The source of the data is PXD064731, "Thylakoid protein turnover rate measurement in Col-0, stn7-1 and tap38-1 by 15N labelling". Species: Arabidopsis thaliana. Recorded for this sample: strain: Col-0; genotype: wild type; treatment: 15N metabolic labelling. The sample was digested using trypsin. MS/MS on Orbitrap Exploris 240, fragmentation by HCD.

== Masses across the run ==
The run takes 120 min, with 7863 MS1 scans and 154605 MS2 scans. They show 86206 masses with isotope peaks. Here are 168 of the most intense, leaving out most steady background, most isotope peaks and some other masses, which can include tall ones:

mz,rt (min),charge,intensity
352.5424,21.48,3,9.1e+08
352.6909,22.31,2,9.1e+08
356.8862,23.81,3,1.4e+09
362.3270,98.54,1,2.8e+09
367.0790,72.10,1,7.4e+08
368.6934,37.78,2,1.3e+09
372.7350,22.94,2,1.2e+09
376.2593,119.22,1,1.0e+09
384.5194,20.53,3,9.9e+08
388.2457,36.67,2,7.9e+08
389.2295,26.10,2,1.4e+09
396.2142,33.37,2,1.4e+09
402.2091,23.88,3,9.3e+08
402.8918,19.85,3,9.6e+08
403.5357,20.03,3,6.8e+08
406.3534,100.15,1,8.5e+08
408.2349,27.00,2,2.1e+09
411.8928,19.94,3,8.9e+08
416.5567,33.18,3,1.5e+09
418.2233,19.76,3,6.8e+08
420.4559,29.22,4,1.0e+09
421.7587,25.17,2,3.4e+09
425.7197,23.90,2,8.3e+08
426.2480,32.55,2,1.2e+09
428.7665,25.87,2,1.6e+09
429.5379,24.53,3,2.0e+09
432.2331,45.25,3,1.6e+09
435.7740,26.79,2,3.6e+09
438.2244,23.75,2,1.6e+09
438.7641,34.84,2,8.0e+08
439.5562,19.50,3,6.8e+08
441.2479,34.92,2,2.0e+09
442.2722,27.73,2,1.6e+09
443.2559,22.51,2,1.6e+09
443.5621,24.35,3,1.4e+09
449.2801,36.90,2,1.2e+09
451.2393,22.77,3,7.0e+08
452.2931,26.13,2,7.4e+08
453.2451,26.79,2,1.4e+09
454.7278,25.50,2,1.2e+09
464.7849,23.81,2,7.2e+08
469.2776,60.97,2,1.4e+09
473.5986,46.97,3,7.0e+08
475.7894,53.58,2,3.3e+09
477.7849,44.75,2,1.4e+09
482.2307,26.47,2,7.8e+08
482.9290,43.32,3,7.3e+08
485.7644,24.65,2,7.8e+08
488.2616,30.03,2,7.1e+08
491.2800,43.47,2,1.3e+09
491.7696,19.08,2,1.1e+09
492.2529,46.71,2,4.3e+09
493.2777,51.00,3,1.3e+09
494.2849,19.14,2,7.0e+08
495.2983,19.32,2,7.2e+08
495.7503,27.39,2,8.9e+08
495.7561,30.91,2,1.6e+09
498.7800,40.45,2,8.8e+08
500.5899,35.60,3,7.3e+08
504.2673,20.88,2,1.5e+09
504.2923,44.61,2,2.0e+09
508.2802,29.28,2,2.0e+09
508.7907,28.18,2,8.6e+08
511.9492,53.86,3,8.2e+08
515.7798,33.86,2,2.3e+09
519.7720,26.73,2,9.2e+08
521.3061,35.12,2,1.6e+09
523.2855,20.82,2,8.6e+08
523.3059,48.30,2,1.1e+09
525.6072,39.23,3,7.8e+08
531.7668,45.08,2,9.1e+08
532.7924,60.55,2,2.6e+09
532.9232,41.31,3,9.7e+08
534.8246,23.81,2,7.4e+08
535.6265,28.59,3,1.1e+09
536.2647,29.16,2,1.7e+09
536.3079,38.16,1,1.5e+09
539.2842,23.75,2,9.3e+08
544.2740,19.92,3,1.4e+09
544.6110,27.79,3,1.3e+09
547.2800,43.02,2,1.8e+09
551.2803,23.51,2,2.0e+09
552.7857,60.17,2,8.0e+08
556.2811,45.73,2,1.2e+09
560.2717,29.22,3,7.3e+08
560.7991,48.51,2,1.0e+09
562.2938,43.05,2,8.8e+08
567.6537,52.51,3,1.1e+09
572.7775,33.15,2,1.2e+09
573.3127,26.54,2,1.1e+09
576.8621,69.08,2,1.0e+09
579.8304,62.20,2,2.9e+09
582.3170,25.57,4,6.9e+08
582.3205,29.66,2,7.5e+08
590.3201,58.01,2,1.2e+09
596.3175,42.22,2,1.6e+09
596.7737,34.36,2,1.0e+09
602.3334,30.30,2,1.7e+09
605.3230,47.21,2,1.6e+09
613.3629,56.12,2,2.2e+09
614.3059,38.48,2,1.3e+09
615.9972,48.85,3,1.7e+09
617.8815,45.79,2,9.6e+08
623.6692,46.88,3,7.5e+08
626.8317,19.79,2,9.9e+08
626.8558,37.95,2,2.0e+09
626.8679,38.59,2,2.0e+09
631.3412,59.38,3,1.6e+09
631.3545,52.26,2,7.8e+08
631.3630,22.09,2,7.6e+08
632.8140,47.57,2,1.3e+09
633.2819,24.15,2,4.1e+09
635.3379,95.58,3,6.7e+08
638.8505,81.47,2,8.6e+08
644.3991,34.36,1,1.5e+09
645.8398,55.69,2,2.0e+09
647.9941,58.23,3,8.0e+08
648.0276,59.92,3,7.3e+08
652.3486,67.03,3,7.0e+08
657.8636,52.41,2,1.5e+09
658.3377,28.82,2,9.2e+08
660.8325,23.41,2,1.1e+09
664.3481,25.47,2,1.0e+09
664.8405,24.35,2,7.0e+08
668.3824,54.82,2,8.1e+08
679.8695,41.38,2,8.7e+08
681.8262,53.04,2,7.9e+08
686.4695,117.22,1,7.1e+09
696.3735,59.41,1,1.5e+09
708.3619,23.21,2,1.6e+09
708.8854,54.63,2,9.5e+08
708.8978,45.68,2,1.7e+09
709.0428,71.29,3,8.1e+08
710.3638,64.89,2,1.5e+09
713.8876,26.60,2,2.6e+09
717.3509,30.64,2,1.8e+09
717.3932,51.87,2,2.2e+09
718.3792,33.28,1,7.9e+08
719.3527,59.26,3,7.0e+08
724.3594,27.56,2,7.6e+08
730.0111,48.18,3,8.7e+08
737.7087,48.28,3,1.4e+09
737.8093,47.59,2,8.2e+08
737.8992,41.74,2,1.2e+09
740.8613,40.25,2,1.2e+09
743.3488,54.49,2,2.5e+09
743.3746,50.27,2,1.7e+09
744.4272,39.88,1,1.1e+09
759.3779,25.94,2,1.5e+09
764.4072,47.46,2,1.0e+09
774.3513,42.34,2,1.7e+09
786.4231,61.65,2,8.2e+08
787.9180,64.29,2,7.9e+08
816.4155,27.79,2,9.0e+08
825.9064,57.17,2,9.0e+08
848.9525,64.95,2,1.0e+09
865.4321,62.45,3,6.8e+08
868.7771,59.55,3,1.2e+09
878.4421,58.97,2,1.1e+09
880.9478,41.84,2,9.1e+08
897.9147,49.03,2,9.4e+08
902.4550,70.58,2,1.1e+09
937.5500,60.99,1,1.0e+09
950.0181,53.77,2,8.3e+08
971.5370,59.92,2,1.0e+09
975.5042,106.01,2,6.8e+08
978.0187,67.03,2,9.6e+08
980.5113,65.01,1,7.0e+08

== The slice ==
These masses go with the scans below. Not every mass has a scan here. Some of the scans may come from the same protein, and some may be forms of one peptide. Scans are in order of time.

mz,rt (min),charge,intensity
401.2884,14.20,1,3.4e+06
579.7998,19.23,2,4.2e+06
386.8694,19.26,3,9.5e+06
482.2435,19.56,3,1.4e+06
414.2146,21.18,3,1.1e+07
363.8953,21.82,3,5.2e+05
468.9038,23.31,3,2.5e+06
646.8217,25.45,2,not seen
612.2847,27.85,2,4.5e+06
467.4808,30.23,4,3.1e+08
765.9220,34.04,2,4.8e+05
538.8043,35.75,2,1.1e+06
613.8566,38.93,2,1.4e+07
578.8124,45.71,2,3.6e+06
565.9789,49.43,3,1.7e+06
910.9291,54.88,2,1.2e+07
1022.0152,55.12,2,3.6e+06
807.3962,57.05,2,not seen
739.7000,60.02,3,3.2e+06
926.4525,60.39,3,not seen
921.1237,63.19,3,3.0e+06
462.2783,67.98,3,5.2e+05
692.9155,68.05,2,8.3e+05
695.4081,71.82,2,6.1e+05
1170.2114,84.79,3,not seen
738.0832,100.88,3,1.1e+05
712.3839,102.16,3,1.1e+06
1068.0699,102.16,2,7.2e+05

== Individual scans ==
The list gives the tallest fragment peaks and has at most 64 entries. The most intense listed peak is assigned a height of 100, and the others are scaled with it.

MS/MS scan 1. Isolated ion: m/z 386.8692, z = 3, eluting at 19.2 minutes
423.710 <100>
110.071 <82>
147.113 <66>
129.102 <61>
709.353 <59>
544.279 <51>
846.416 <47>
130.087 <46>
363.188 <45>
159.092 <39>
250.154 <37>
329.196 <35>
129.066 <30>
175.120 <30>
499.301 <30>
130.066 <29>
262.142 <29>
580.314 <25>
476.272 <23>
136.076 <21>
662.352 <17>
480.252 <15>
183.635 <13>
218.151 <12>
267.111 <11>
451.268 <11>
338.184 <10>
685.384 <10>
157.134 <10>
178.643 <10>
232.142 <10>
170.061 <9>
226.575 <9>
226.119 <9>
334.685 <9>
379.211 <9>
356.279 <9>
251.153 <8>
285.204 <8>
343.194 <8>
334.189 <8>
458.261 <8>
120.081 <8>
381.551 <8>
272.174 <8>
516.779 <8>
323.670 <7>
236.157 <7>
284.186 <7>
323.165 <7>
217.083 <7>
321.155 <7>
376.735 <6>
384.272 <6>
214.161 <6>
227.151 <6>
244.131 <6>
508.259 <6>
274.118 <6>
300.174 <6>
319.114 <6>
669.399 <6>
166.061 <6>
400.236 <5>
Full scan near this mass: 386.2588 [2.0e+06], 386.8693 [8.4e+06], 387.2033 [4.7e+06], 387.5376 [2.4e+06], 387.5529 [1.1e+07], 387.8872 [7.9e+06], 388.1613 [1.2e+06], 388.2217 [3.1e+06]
Proposed sequence: AGAIHEEIYR
Confidence in the match: very strong, 99%
Source protein: Protein TIC110, chloroplastic (TIC110, Q8LPR9)
Identified fragments:
110.071	imm. H
129.066	b2
136.076	imm. Y
175.120	y1
321.155	y2-NH3
338.184	y2
363.188	y9^3+
379.211	int(GAIH)
423.710	y6^2+
451.268	y3
480.252	y7^2+
544.279	y9^2+
580.314	y4
709.353	y5
846.416	y6

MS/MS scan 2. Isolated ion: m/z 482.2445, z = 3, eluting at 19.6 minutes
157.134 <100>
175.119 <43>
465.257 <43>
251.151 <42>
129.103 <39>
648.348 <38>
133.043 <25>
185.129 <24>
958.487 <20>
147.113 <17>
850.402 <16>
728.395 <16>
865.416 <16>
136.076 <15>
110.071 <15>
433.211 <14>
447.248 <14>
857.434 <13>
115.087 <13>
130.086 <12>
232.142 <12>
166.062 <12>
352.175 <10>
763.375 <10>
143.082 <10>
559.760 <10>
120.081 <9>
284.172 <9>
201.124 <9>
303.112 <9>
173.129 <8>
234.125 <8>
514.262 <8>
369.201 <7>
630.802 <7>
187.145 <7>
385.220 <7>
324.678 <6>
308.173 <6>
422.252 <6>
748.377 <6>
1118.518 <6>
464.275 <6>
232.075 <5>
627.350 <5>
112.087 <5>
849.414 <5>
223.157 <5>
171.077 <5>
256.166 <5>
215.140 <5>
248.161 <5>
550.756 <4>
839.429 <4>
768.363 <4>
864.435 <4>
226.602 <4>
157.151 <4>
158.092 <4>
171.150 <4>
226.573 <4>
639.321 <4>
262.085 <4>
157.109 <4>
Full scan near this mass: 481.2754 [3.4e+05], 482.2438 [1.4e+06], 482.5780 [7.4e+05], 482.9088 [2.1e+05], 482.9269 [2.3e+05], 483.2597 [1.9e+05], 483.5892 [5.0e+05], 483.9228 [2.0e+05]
Proposed sequence: AIAAC(+57.02)TETIETHK
Confidence in the match: very strong, 99%
Source protein: Eukaryotic translation initiation factor 2 subunit alpha homolog (At2g40290, Q9SIZ2)
Identified fragments:
110.071	imm. H
129.103	y1-H2O
130.086	y1-NH3
133.043	imm. C(cam)
147.113	y1
157.134	a2
185.129	b2
256.166	b3
284.172	y2
303.112	int(AAC(+57.02))
385.220	y3
514.262	y4
550.756	y9-H2O^2+
559.760	y9^2+
627.350	y5
630.802	y11^2+
728.395	y6
839.429	y7-H2O
857.434	y7
958.487	y8
1118.518	y9

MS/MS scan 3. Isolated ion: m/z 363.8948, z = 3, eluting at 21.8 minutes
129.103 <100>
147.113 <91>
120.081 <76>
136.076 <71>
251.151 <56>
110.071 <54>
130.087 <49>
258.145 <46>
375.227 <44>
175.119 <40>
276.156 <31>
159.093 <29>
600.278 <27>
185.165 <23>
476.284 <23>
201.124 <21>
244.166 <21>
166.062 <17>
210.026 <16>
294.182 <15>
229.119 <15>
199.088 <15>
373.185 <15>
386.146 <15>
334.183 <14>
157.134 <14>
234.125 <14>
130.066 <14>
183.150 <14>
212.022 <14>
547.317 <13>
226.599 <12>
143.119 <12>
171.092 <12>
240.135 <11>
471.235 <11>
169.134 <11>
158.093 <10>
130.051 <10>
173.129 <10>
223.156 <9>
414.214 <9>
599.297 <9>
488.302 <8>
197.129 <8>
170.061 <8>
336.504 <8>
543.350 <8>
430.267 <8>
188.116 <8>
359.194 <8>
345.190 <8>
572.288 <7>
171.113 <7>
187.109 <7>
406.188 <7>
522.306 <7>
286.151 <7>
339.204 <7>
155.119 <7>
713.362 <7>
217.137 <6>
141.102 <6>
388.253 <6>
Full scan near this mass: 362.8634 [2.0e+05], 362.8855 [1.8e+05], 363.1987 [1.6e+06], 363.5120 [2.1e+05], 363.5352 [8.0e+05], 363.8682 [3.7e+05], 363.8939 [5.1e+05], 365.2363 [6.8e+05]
Proposed sequence: KITSIALSTR
Confidence in the match: strong, 90%
Source protein: Uncharacterized protein At4g15545 (At4g15545, Q93W28)
Identified fragments:
158.093	y1-NH3
175.119	y1
345.190	y3-H2O
430.267	b4
476.284	y4
543.350	b5
547.317	y5

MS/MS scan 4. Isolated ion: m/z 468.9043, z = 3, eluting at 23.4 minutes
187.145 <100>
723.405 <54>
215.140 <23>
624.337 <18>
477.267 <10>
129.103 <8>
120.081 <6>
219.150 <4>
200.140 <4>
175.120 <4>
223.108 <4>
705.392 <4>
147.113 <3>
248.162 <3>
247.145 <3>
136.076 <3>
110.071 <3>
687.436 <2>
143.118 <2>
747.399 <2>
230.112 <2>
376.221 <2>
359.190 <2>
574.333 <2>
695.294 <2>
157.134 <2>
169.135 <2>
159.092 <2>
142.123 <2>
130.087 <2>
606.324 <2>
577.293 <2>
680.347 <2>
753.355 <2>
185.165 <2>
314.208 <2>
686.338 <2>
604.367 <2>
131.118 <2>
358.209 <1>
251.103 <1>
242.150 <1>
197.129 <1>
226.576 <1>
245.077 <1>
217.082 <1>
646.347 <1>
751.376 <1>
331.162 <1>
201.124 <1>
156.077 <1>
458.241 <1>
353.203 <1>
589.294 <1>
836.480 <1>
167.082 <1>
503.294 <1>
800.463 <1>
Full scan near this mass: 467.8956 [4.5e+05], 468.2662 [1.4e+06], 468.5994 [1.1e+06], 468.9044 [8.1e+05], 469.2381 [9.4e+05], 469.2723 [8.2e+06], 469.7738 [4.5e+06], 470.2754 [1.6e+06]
Proposed sequence: NLDESVTDDKLR
Confidence in the match: strong, 90%
Source protein: Polyadenylate-binding protein 8 (PAB8, Q9FXA2)
Identified fragments:
175.120	y1
200.140	a2
458.241	y8-H2O^2+
589.294	y10^2+
646.347	y5
747.399	y6
Likely co-fragmented peptide: TIVFTQTK [z=2] - y1 147.113, b2 215.140, y2 248.162, b3 314.208, y3 376.221, y4 477.267, y5 624.337, y6 723.405

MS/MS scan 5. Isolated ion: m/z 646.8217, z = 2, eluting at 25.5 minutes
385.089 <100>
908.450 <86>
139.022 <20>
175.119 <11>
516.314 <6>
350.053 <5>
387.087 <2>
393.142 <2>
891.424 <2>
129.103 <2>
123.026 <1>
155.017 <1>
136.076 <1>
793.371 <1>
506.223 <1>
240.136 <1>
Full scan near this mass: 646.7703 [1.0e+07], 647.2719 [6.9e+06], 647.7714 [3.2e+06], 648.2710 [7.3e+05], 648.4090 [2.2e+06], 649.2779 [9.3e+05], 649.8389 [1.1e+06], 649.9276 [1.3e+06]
Proposed sequence: VSALESESSDLR
Confidence in the match: weak, 60%
Source protein: Uncharacterized protein At4g15545 (At4g15545, Q93W28), if the peptide is right
Identified fragments:
175.119	y1
240.136	b3-H2O
793.371	y7

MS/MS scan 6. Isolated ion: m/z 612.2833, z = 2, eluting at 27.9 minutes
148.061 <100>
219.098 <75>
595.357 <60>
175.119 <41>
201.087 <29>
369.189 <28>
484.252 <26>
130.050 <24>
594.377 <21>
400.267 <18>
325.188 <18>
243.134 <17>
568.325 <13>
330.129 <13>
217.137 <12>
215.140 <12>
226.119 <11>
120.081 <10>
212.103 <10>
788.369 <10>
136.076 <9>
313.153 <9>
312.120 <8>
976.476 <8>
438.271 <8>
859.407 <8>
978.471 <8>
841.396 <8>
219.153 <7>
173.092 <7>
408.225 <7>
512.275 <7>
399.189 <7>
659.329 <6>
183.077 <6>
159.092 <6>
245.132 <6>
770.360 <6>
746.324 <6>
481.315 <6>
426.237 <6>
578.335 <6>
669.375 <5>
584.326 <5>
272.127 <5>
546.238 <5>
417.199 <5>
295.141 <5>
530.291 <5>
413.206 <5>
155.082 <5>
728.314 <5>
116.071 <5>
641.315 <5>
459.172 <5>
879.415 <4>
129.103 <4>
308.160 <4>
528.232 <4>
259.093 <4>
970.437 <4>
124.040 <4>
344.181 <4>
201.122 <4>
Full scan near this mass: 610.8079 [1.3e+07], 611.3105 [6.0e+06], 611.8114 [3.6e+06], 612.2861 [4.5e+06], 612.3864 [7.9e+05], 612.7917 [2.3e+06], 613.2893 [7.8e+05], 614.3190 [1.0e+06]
Proposed sequence: no peptide assigned

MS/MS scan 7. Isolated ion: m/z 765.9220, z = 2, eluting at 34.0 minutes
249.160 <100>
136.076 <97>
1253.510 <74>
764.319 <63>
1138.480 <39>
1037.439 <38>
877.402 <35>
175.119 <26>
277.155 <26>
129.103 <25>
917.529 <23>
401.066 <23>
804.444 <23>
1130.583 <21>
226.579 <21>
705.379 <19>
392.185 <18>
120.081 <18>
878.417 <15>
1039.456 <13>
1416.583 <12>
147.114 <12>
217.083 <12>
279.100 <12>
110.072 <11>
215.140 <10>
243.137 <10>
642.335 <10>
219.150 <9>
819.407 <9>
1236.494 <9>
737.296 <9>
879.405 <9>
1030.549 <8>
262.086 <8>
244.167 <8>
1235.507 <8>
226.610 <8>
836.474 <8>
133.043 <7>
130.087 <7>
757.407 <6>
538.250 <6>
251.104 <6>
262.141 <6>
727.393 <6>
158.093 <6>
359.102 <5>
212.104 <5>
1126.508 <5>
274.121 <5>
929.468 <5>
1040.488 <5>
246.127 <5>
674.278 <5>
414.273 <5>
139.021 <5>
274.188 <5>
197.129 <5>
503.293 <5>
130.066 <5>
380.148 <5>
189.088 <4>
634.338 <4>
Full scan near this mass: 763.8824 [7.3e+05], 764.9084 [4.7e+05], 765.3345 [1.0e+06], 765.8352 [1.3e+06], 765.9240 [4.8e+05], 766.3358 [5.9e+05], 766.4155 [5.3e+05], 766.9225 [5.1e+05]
Proposed sequence: LEENKLVAMSQLR
Confidence in the match: strong, 90%
Source protein: Protein TIC110, chloroplastic (TIC110, Q8LPR9)
Identified fragments:
158.093	y1-NH3
175.119	y1
215.140	a2
243.137	b2
503.293	y4
634.338	y5
705.379	y6
727.393	b6
757.407	parent-NH3^2+
804.444	y7
917.529	y8

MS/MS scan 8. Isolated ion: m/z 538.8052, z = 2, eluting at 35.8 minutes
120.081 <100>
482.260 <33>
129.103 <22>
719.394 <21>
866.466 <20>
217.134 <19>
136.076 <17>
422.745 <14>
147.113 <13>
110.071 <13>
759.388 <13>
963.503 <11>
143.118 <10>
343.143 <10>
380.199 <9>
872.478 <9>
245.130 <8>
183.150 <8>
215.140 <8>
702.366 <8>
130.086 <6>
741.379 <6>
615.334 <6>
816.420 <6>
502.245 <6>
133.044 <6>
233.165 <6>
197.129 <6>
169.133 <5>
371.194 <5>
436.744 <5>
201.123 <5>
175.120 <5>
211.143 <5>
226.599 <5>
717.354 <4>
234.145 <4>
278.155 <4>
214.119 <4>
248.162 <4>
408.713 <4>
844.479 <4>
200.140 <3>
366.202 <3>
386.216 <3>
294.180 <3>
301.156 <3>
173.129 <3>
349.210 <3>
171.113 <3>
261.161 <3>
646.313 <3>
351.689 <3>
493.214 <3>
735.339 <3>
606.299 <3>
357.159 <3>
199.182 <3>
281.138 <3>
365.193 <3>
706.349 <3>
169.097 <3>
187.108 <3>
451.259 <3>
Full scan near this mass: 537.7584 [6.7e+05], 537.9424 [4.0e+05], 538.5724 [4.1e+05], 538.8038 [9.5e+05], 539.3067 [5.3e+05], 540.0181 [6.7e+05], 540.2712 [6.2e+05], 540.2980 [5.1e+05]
Proposed sequence: IPFGAQ(+0.98)ITTK
Confidence in the match: strong, 95%
Source protein: Protein TIC110, chloroplastic (TIC110, Q8LPR9)
Identified fragments:
120.081	imm. F
129.103	y1-H2O
130.086	y1-NH3
147.113	y1
183.150	a2
197.129	int(IT-H2O)
211.143	b2
215.140	int(IT)
217.134	int(PF-CO)
245.130	int(PF)
248.162	y2
349.210	y3
351.689	y7-NH3^2+
371.194	int(GAQ(+0.98)I)
482.260	y9^2+
702.366	y7-NH3
719.394	y7
866.466	y8
963.503	y9

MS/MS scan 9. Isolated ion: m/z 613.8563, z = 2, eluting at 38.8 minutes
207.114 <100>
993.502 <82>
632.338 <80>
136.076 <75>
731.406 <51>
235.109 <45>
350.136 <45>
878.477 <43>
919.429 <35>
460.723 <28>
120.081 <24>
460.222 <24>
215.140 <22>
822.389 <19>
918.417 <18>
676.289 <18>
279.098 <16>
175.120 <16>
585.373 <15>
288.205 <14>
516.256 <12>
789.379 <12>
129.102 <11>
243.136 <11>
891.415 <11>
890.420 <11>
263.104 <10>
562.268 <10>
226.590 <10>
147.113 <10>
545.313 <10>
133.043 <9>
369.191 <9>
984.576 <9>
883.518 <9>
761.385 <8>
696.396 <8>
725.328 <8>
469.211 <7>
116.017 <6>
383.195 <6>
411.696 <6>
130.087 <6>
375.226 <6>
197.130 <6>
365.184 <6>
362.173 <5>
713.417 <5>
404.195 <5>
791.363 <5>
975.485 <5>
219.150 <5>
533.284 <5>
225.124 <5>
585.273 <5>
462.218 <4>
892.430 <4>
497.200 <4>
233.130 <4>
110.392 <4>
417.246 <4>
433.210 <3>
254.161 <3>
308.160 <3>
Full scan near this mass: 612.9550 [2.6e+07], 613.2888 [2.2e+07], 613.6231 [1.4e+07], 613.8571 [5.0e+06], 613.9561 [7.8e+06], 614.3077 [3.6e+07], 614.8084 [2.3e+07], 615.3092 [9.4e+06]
Proposed sequence: ELTGLQPIVEK
Confidence in the match: strong, 90%
Source protein: Protein TIC110, chloroplastic (TIC110, Q8LPR9)
Identified fragments:
129.102	y1-H2O
130.087	y1-NH3
147.113	y1
215.140	a2
225.124	b2-H2O
243.136	b2
375.226	y3
383.195	b4-H2O
696.396	y6-NH3
713.417	y6
883.518	y8
984.576	y9
Likely co-fragmented peptide: AYDFVSQEIR [z=2] - y1 175.120, b2 235.109, y2 288.205, b3 350.136, y3 417.246, y5 632.338, y6 731.406, y7 878.477, y8 993.502

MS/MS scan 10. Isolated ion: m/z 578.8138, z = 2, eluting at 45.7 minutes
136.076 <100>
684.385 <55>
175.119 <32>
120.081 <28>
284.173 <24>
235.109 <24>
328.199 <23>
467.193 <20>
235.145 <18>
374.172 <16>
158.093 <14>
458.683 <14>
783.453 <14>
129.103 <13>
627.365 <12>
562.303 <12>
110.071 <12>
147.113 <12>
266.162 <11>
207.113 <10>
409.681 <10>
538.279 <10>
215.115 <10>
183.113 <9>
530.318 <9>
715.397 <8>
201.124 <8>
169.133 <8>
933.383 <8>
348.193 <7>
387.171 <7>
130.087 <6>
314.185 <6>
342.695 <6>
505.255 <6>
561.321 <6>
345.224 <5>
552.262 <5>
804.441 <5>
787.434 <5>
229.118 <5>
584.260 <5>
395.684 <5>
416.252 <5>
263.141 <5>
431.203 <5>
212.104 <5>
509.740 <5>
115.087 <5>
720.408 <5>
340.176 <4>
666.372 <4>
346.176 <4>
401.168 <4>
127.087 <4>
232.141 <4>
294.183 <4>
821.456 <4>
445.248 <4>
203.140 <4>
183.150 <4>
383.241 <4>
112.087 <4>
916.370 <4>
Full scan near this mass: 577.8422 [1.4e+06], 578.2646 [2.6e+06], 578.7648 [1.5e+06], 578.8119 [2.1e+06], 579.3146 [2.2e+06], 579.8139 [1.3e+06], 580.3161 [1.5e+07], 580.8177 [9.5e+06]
Proposed sequence: (-17.03)-QVYVGPFVHK
Confidence in the match: very strong, 99%
Source protein: Polyadenylate-binding protein 8 (PAB8, Q9FXA2)
Identified fragments:
110.071	imm. H
120.081	imm. F
129.103	y1-H2O
130.087	y1-NH3
136.076	imm. Y
147.113	y1
183.113	a2
235.145	int(VY-CO)
263.141	int(VY)
266.162	y2-H2O
284.173	y2
314.185	y5^2+
342.695	y6^2+
346.176	a3
374.172	b3
383.241	y3
627.365	y5
684.385	y6
783.453	y7

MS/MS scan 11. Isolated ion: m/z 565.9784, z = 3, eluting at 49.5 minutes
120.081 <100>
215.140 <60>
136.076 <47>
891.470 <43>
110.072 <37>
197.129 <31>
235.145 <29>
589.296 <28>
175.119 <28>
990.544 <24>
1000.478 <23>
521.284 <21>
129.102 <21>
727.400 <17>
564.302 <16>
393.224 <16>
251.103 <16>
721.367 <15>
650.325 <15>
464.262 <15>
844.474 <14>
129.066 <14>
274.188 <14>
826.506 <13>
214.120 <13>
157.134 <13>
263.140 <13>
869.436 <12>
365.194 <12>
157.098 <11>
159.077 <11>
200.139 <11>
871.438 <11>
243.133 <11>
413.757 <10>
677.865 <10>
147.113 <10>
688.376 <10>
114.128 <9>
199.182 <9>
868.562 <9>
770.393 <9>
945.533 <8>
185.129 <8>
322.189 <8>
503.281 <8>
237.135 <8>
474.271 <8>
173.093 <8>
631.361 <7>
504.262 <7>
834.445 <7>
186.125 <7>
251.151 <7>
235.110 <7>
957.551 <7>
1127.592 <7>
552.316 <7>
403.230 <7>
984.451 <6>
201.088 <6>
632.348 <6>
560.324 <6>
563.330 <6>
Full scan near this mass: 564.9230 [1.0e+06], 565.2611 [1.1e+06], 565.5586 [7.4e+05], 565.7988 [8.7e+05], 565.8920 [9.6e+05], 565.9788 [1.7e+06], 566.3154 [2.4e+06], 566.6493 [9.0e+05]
Proposed sequence: EIVNIHVGLAEQAFR
Confidence in the match: very strong, 99%
Source protein: Protein TIC110, chloroplastic (TIC110, Q8LPR9)
Identified fragments:
110.072	imm. H
120.081	imm. F
129.102	int(VG-CO)
157.098	int(VG)
157.134	int(LA-CO)
173.093	int(AE-CO)
175.119	y1
185.129	int(LA)
186.125	int(VN-CO)
201.088	int(AE)
214.120	int(VN)
215.140	a2
237.135	int(HV)
243.133	b2
251.151	int(IH)
322.189	y2
365.194	int(NIH)
393.224	y3
403.230	b7^2+
464.262	int(VNIH)
504.262	y4-NH3
521.284	y4
564.302	y10^2+
650.325	y5
677.865	y12^2+
688.376	b6-H2O
721.367	y6
727.400	y13^2+
834.445	y7
844.474	b8-H2O
891.470	y8
957.551	b9-H2O
990.544	y9
1127.592	y10

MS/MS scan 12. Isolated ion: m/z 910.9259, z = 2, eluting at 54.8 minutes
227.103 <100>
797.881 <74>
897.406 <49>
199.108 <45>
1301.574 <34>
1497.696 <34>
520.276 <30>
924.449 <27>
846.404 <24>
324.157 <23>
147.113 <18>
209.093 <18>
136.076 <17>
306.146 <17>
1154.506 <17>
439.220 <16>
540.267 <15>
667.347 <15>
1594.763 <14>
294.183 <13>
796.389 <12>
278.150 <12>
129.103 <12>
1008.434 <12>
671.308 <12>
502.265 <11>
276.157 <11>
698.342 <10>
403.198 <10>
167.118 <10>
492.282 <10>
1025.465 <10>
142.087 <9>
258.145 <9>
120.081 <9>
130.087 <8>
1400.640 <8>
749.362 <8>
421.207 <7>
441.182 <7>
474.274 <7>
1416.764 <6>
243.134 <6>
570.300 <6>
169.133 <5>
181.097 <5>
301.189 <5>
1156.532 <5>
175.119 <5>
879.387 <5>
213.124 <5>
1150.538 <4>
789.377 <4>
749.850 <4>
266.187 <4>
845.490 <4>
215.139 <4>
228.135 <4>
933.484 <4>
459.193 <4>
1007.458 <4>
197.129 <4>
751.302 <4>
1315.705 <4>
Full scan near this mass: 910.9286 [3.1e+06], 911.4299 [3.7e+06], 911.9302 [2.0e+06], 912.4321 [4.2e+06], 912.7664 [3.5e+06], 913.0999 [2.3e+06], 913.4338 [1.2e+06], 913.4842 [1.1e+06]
Proposed sequence: PQQPSPMMQQQMHPR
Confidence in the match: very weak, 25%
Other possibilities: KEFGVDTIMEDFDFK, very weak, 5%
Source protein: Polyadenylate-binding protein 8 (PAB8, Q9FXA2), if the peptide is right
Identified fragments for the leading candidate:
175.119	y1
209.093	b2-NH3
540.267	y4
796.389	y6
879.387	b8-H2O
897.406	b8
924.449	y7
1007.458	b9-H2O
1008.434	b9-NH3
1025.465	b9

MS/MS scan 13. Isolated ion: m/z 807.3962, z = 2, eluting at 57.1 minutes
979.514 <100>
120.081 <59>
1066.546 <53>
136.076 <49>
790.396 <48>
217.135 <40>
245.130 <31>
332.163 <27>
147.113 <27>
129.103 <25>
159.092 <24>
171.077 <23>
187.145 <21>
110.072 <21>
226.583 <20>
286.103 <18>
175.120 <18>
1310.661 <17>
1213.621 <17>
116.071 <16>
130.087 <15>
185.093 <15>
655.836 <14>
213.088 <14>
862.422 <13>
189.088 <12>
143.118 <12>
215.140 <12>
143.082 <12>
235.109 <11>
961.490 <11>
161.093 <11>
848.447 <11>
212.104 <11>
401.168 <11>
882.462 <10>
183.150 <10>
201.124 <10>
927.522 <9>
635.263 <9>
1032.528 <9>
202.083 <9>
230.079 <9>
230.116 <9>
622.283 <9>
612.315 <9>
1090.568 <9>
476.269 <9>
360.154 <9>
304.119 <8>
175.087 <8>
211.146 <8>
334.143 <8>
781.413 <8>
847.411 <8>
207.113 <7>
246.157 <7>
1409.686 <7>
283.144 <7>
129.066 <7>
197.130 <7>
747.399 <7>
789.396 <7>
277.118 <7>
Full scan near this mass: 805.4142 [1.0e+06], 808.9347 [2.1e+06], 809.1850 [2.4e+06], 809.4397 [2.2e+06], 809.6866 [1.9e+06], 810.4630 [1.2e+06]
Proposed sequence: STDPFSPTSAFESLK
Confidence in the match: very strong, 99%
Source protein: Nudix hydrolase 19, chloroplastic (NUDT19, Q94A82)
Identified fragments:
120.081	imm. F
129.103	y1-H2O
130.087	y1-NH3
147.113	y1
161.093	a2
171.077	b2-H2O
185.093	int(SP)
189.088	b2
201.124	int(SL)
207.113	int(FS-CO)
213.088	int(DP)
217.135	int(PF-CO)
235.109	int(FS)
245.130	int(PF)
277.118	int(FE)
286.103	b3-H2O
304.119	b3
332.163	int(PFS)
360.154	int(DPF)
401.168	b4
476.269	y4
635.263	b6
655.836	y12^2+
781.413	y7
882.462	y8
979.514	y9
1066.546	y10
1213.621	y11
1310.661	y12

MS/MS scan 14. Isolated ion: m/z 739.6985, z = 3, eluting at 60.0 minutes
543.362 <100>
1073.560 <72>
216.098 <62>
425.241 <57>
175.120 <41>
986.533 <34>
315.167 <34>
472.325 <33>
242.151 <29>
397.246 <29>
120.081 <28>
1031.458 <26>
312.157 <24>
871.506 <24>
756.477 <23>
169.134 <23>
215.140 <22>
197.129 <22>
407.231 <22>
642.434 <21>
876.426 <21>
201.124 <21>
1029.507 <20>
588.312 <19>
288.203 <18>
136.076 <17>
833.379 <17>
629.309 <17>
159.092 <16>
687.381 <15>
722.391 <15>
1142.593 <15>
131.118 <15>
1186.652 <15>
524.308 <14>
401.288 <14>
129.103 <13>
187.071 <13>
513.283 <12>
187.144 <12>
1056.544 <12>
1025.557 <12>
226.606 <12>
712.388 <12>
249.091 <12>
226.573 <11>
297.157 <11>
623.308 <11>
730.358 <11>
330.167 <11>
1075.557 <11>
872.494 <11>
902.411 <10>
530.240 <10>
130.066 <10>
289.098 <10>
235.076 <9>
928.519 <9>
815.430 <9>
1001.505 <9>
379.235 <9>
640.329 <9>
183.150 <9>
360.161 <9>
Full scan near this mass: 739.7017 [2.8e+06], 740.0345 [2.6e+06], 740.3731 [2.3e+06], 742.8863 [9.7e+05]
Proposed sequence: LQQC(+57.02)VTDGELSDDNVAALLR
Confidence in the match: very strong, 99%
Source protein: Protein TIC110, chloroplastic (TIC110, Q8LPR9)
Identified fragments:
175.120	y1
242.151	b2
288.203	y2
312.157	int(ELS-H2O)
330.167	int(ELS)
401.288	y3
472.325	y4
530.240	b4
543.362	y5
629.309	b5
642.434	y6
730.358	b6
756.477	y7
871.506	y8
902.411	b8
986.533	y9
1031.458	b9
1056.544	y10-NH3
1073.560	y10
1186.652	y11

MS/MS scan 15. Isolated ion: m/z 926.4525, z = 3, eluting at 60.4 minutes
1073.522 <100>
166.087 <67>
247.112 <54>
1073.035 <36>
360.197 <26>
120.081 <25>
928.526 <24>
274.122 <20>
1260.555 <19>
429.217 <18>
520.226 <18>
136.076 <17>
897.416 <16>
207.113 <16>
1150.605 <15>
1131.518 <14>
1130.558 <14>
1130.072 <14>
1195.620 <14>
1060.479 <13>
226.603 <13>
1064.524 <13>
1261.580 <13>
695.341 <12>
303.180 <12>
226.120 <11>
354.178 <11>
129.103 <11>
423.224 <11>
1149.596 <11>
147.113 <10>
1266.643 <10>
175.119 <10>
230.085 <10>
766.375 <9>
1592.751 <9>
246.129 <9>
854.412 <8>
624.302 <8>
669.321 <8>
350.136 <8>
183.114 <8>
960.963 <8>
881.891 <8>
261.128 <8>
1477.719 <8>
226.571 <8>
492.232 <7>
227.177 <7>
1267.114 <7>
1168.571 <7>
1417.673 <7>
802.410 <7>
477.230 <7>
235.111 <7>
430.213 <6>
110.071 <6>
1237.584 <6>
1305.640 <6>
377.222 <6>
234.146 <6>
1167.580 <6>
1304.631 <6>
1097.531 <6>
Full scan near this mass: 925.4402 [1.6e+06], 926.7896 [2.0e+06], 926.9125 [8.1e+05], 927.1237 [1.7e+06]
Proposed sequence: VM(+15.99)LC(+57.02)IPQQTVDTAHAEIC(+57.02)GTIFEK
Confidence in the match: strong, 90%
Source protein: Protein TIC110, chloroplastic (TIC110, Q8LPR9)
Identified fragments:
110.071	imm. H
120.081	imm. F
129.103	y1-H2O
147.113	y1
183.114	b2-CH4SO
247.112	b2
354.178	int(PQQ)
360.197	b3
423.224	y3
492.232	a4
520.226	b4
669.321	int(PQQTVD)
854.412	y7
897.416	b16-NH3^2+
1073.035	y19^2+
1167.580	y10
1304.631	y11
1305.640	y11 13C
1592.751	b14-H2O

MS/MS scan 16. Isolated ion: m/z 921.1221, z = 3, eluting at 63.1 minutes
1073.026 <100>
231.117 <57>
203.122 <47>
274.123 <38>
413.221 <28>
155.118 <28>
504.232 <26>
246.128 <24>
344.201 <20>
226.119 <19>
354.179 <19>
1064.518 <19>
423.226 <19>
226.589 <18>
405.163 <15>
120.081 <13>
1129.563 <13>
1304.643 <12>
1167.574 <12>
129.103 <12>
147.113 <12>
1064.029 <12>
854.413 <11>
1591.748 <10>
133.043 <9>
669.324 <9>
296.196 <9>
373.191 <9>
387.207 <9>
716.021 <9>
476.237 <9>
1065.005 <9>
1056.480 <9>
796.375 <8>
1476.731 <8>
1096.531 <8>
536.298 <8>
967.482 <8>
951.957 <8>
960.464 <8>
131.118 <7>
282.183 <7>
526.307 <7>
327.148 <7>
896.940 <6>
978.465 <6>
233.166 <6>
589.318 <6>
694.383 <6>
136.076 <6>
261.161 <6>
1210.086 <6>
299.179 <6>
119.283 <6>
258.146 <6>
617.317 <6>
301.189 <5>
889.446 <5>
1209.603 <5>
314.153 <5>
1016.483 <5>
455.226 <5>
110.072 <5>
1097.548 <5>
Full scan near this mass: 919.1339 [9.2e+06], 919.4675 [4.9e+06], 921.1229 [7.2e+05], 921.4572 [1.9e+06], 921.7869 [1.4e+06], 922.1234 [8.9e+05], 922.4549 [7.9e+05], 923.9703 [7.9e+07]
Relative to scan 15, this peptide measures about 15.99 Da lighter. Recurring here: scan 15's y1, y3, y7, y10, y11 and y19^2+. Moved by the same mass: scan 15's b2 to 231.117, b3 to 344.201, b4 to 504.232.
Proposed sequence: VMLC(+57.02)IPQQTVDTAHAEIC(+57.02)GTIFEK
Confidence in the match: very strong, 99%
Source protein: Protein TIC110, chloroplastic (TIC110, Q8LPR9)
Identified fragments:
110.072	imm. H
120.081	imm. F
129.103	y1-H2O
133.043	imm. C(cam)
147.113	y1
203.122	a2
226.119	int(PQ)
231.117	b2
233.166	int(IF-CO)
246.128	int(LC(+57.02)-CO)
258.146	y2-H2O
261.161	int(IF)
274.123	int(LC(+57.02))
344.201	b3
354.179	int(PQQ)
387.207	int(LC(+57.02)I)
405.163	int(MLC(+57.02))
423.226	y3
455.226	int(PQQT)
476.237	a4
504.232	b4
589.318	a5
617.317	b5
669.324	int(PQQTVD)
694.383	y6
796.375	y14^2+
854.413	y7
951.957	y17-NH3^2+
960.464	y17^2+
1064.518	y19-NH3^2+
1073.026	y19^2+
1096.531	y9
1129.563	y20^2+
1167.574	y10
1304.643	y11
1476.731	y13
1591.748	y14

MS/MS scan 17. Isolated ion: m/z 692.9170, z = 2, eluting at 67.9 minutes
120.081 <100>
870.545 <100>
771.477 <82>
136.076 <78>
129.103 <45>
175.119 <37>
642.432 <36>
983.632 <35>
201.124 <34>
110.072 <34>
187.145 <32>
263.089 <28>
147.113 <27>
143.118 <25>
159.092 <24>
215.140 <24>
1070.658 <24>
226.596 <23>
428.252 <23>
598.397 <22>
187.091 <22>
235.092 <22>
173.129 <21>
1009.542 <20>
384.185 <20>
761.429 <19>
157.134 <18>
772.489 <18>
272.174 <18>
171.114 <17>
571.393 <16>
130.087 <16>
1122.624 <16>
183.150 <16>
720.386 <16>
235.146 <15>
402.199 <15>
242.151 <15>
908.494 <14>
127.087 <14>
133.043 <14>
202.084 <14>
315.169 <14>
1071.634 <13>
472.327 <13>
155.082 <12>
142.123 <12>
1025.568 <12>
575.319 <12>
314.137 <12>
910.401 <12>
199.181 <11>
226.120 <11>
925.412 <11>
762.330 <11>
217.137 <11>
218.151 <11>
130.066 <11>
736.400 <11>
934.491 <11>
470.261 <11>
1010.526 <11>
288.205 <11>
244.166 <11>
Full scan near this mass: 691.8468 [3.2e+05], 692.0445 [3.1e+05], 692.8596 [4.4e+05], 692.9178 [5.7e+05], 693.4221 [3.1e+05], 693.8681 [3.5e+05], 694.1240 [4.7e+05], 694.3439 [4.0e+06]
Proposed sequence: LSNSLVQ(+0.98)AVALLR
Confidence in the match: very strong, 99%
Source protein: Protein TIC110, chloroplastic (TIC110, Q8LPR9)
Identified fragments:
173.129	a2
175.119	y1
201.124	b2
242.151	int(AVA)
288.205	y2
315.169	b3
384.185	b4-H2O
402.199	b4
472.327	y4
571.393	y5
642.432	y6
771.477	y7
870.545	y8
983.632	y9
1070.658	y10

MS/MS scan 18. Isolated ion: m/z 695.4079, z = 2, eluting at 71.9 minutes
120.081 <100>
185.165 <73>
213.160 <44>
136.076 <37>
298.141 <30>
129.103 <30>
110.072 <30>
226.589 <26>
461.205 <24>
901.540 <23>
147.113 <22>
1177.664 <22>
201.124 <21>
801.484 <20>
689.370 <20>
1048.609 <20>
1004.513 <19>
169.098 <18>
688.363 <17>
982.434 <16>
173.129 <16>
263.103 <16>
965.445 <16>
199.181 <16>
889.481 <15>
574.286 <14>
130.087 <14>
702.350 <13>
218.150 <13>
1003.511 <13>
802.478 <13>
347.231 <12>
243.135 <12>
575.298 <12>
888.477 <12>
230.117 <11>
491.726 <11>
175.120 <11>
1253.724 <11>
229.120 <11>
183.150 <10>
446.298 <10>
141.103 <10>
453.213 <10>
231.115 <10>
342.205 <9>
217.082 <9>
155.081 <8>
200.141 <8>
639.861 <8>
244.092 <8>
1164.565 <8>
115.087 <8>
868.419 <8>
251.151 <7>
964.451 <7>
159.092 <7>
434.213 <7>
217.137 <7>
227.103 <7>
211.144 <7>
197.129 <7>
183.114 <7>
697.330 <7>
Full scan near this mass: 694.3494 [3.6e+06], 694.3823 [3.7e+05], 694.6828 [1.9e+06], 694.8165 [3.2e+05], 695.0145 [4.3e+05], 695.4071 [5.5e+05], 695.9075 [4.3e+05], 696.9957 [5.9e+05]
Proposed sequence: VLEFNN(+0.98)LLVSLK
Confidence in the match: weak, 55%
Other possibilities: VLEFN(+0.98)NLLVSLK, weak, 40%
Source protein: Protein TIC110, chloroplastic (TIC110, Q8LPR9)
Identified fragments for the leading candidate:
120.081	imm. F
129.103	y1-H2O
130.087	y1-NH3
147.113	y1
185.165	a2
213.160	b2
342.205	b3
347.231	y3
446.298	y4
901.540	y8
1048.609	y9
1177.664	y10

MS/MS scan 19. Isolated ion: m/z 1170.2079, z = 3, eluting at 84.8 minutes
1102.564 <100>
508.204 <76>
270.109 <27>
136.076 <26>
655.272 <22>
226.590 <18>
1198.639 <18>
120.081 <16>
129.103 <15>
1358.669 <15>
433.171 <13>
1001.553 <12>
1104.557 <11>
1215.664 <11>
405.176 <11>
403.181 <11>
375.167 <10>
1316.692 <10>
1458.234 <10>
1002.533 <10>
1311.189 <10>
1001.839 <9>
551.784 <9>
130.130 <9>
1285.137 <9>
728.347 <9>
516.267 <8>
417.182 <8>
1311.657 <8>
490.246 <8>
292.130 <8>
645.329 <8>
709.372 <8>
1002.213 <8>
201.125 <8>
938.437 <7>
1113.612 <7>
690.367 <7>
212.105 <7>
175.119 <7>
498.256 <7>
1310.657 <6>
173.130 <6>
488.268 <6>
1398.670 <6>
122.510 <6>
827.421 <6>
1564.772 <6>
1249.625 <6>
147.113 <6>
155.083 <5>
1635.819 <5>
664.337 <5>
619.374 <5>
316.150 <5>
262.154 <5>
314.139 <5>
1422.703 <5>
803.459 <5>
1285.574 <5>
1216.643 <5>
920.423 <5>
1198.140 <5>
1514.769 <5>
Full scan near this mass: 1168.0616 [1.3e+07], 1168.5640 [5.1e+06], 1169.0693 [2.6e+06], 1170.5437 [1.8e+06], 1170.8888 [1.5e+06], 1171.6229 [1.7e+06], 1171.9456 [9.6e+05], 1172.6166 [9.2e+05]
Proposed sequence: TVSDIFSSGTGEFDETEVYQTIPSDLSIDVEK
Confidence in the match: strong, 90%
Source protein: Protein TIC110, chloroplastic (TIC110, Q8LPR9)
Identified fragments:
120.081	imm. F
129.103	y1-H2O
136.076	imm. Y
147.113	y1
173.130	a2
201.125	b2
316.150	int(SDI)
403.181	b4
488.268	a5
490.246	y4
498.256	b5-H2O
516.267	b5
551.784	y10^2+
645.329	b6-H2O
690.367	y6
803.459	y7
1102.564	y10
1198.639	y11-NH3
1215.664	y11
1316.692	y12

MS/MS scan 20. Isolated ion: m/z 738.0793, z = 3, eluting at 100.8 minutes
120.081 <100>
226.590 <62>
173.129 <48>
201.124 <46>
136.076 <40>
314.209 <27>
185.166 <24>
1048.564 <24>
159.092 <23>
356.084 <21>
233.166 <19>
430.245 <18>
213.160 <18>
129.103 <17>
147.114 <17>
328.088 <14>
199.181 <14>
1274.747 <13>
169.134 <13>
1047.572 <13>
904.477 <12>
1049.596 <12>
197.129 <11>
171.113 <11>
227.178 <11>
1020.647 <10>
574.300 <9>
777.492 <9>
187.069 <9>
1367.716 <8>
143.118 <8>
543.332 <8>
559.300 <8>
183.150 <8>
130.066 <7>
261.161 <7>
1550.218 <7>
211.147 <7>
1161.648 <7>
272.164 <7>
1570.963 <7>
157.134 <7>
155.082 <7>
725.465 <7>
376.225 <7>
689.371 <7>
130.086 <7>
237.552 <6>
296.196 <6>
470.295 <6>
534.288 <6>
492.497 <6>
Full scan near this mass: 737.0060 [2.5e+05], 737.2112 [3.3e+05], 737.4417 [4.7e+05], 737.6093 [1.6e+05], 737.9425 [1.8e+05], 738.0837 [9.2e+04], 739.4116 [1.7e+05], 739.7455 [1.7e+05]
Proposed sequence: LVYVSALVFGDASSFLLPWK
Confidence in the match: strong, 90%
Source protein: Protein TIC110, chloroplastic (TIC110, Q8LPR9)
Identified fragments:
120.081	imm. F
129.103	y1-H2O
130.086	y1-NH3
136.076	imm. Y
147.114	y1
159.092	imm. W
185.166	a2
213.160	b2
272.164	y4^2+
376.225	b3
430.245	y3
543.332	y4
1048.564	y9
1049.596	b10
1367.716	y12

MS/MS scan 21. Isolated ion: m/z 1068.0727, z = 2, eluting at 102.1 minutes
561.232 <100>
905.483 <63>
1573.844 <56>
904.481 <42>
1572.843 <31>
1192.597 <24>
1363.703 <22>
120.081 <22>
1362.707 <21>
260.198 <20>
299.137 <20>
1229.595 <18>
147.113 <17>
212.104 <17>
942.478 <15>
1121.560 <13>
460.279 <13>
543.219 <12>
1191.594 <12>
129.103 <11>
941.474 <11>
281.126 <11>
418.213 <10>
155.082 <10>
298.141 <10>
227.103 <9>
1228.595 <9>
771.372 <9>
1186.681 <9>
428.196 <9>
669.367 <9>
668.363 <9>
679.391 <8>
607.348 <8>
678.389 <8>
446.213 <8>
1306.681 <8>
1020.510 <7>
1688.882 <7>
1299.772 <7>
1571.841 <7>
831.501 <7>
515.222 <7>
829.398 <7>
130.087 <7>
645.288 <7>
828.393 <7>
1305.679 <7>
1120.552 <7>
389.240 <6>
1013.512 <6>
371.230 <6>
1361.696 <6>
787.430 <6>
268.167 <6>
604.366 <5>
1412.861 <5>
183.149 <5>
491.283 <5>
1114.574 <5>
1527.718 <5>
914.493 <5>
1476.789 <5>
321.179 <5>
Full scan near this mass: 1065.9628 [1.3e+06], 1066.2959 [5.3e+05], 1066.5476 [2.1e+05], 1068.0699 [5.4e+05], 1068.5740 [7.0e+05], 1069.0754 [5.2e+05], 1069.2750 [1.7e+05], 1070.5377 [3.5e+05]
Proposed sequence: DDSEYLLLNQLGGILGLSSK
Confidence in the match: strong, 90%
Source protein: Protein TIC110, chloroplastic (TIC110, Q8LPR9)
Identified fragments:
129.103	y1-H2O
130.087	y1-NH3
147.113	y1
321.179	y3
491.283	y5
604.366	y6
831.501	y9
1186.681	y12
1299.772	y13
1412.861	y14

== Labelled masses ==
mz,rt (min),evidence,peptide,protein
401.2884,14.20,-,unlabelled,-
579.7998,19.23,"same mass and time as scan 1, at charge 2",AGAIHEEIYR,TIC110
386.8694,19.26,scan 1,AGAIHEEIYR,TIC110
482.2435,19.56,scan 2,AIAAC(+57.02)TETIETHK,At2g40290
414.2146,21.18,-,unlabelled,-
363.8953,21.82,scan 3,KITSIALSTR,At4g15545
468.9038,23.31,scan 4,NLDESVTDDKLR,PAB8
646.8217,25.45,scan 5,VSALESESSDLR (uncertain),"At4g15545, if the peptide is right"
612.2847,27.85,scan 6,unlabelled,-
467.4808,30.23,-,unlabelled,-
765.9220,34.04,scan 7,LEENKLVAMSQLR,TIC110
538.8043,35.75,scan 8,IPFGAQ(+0.98)ITTK,TIC110
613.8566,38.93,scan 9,ELTGLQPIVEK,TIC110
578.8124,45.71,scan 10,(-17.03)-QVYVGPFVHK,PAB8
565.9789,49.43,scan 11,EIVNIHVGLAEQAFR,TIC110
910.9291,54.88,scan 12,PQQPSPMMQQQMHPR (only a guess),"PAB8, if the peptide is right"
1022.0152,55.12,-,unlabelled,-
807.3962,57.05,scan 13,STDPFSPTSAFESLK,NUDT19
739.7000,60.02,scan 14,LQQC(+57.02)VTDGELSDDNVAALLR,TIC110
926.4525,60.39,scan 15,VM(+15.99)LC(+57.02)IPQQTVDTAHAEIC(+57.02)GTIFEK,TIC110
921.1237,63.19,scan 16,VMLC(+57.02)IPQQTVDTAHAEIC(+57.02)GTIFEK,TIC110
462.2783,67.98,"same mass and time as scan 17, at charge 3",LSNSLVQ(+0.98)AVALLR,TIC110
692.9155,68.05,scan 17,LSNSLVQ(+0.98)AVALLR,TIC110
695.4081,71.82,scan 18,VLEFNN(+0.98)LLVSLK (site uncertain),TIC110
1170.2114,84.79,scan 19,TVSDIFSSGTGEFDETEVYQTIPSDLSIDVEK,TIC110
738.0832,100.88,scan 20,LVYVSALVFGDASSFLLPWK,TIC110
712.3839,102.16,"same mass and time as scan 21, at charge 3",DDSEYLLLNQLGGILGLSSK,TIC110
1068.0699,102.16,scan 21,DDSEYLLLNQLGGILGLSSK,TIC110

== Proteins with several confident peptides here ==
- Scans 1, 7, 8, 9, 11, 14, 15, 16, 17, 18, 19, 20 and 21: 12 peptides of Protein TIC110, chloroplastic (TIC110, Q8LPR9). These scans cover residues 76-86, 264-283, 381-392, 440-452, 511-520, 523-542, 545-568, 736-745, 747-781, 871-902 and 915-927 of its 1016 residues.
- Scans 4 and 10: 2 peptides of Polyadenylate-binding protein 8 (PAB8, Q9FXA2). These scans cover residues 202-211 and 333-344 of its 671 residues. Scan 12 may belong here too.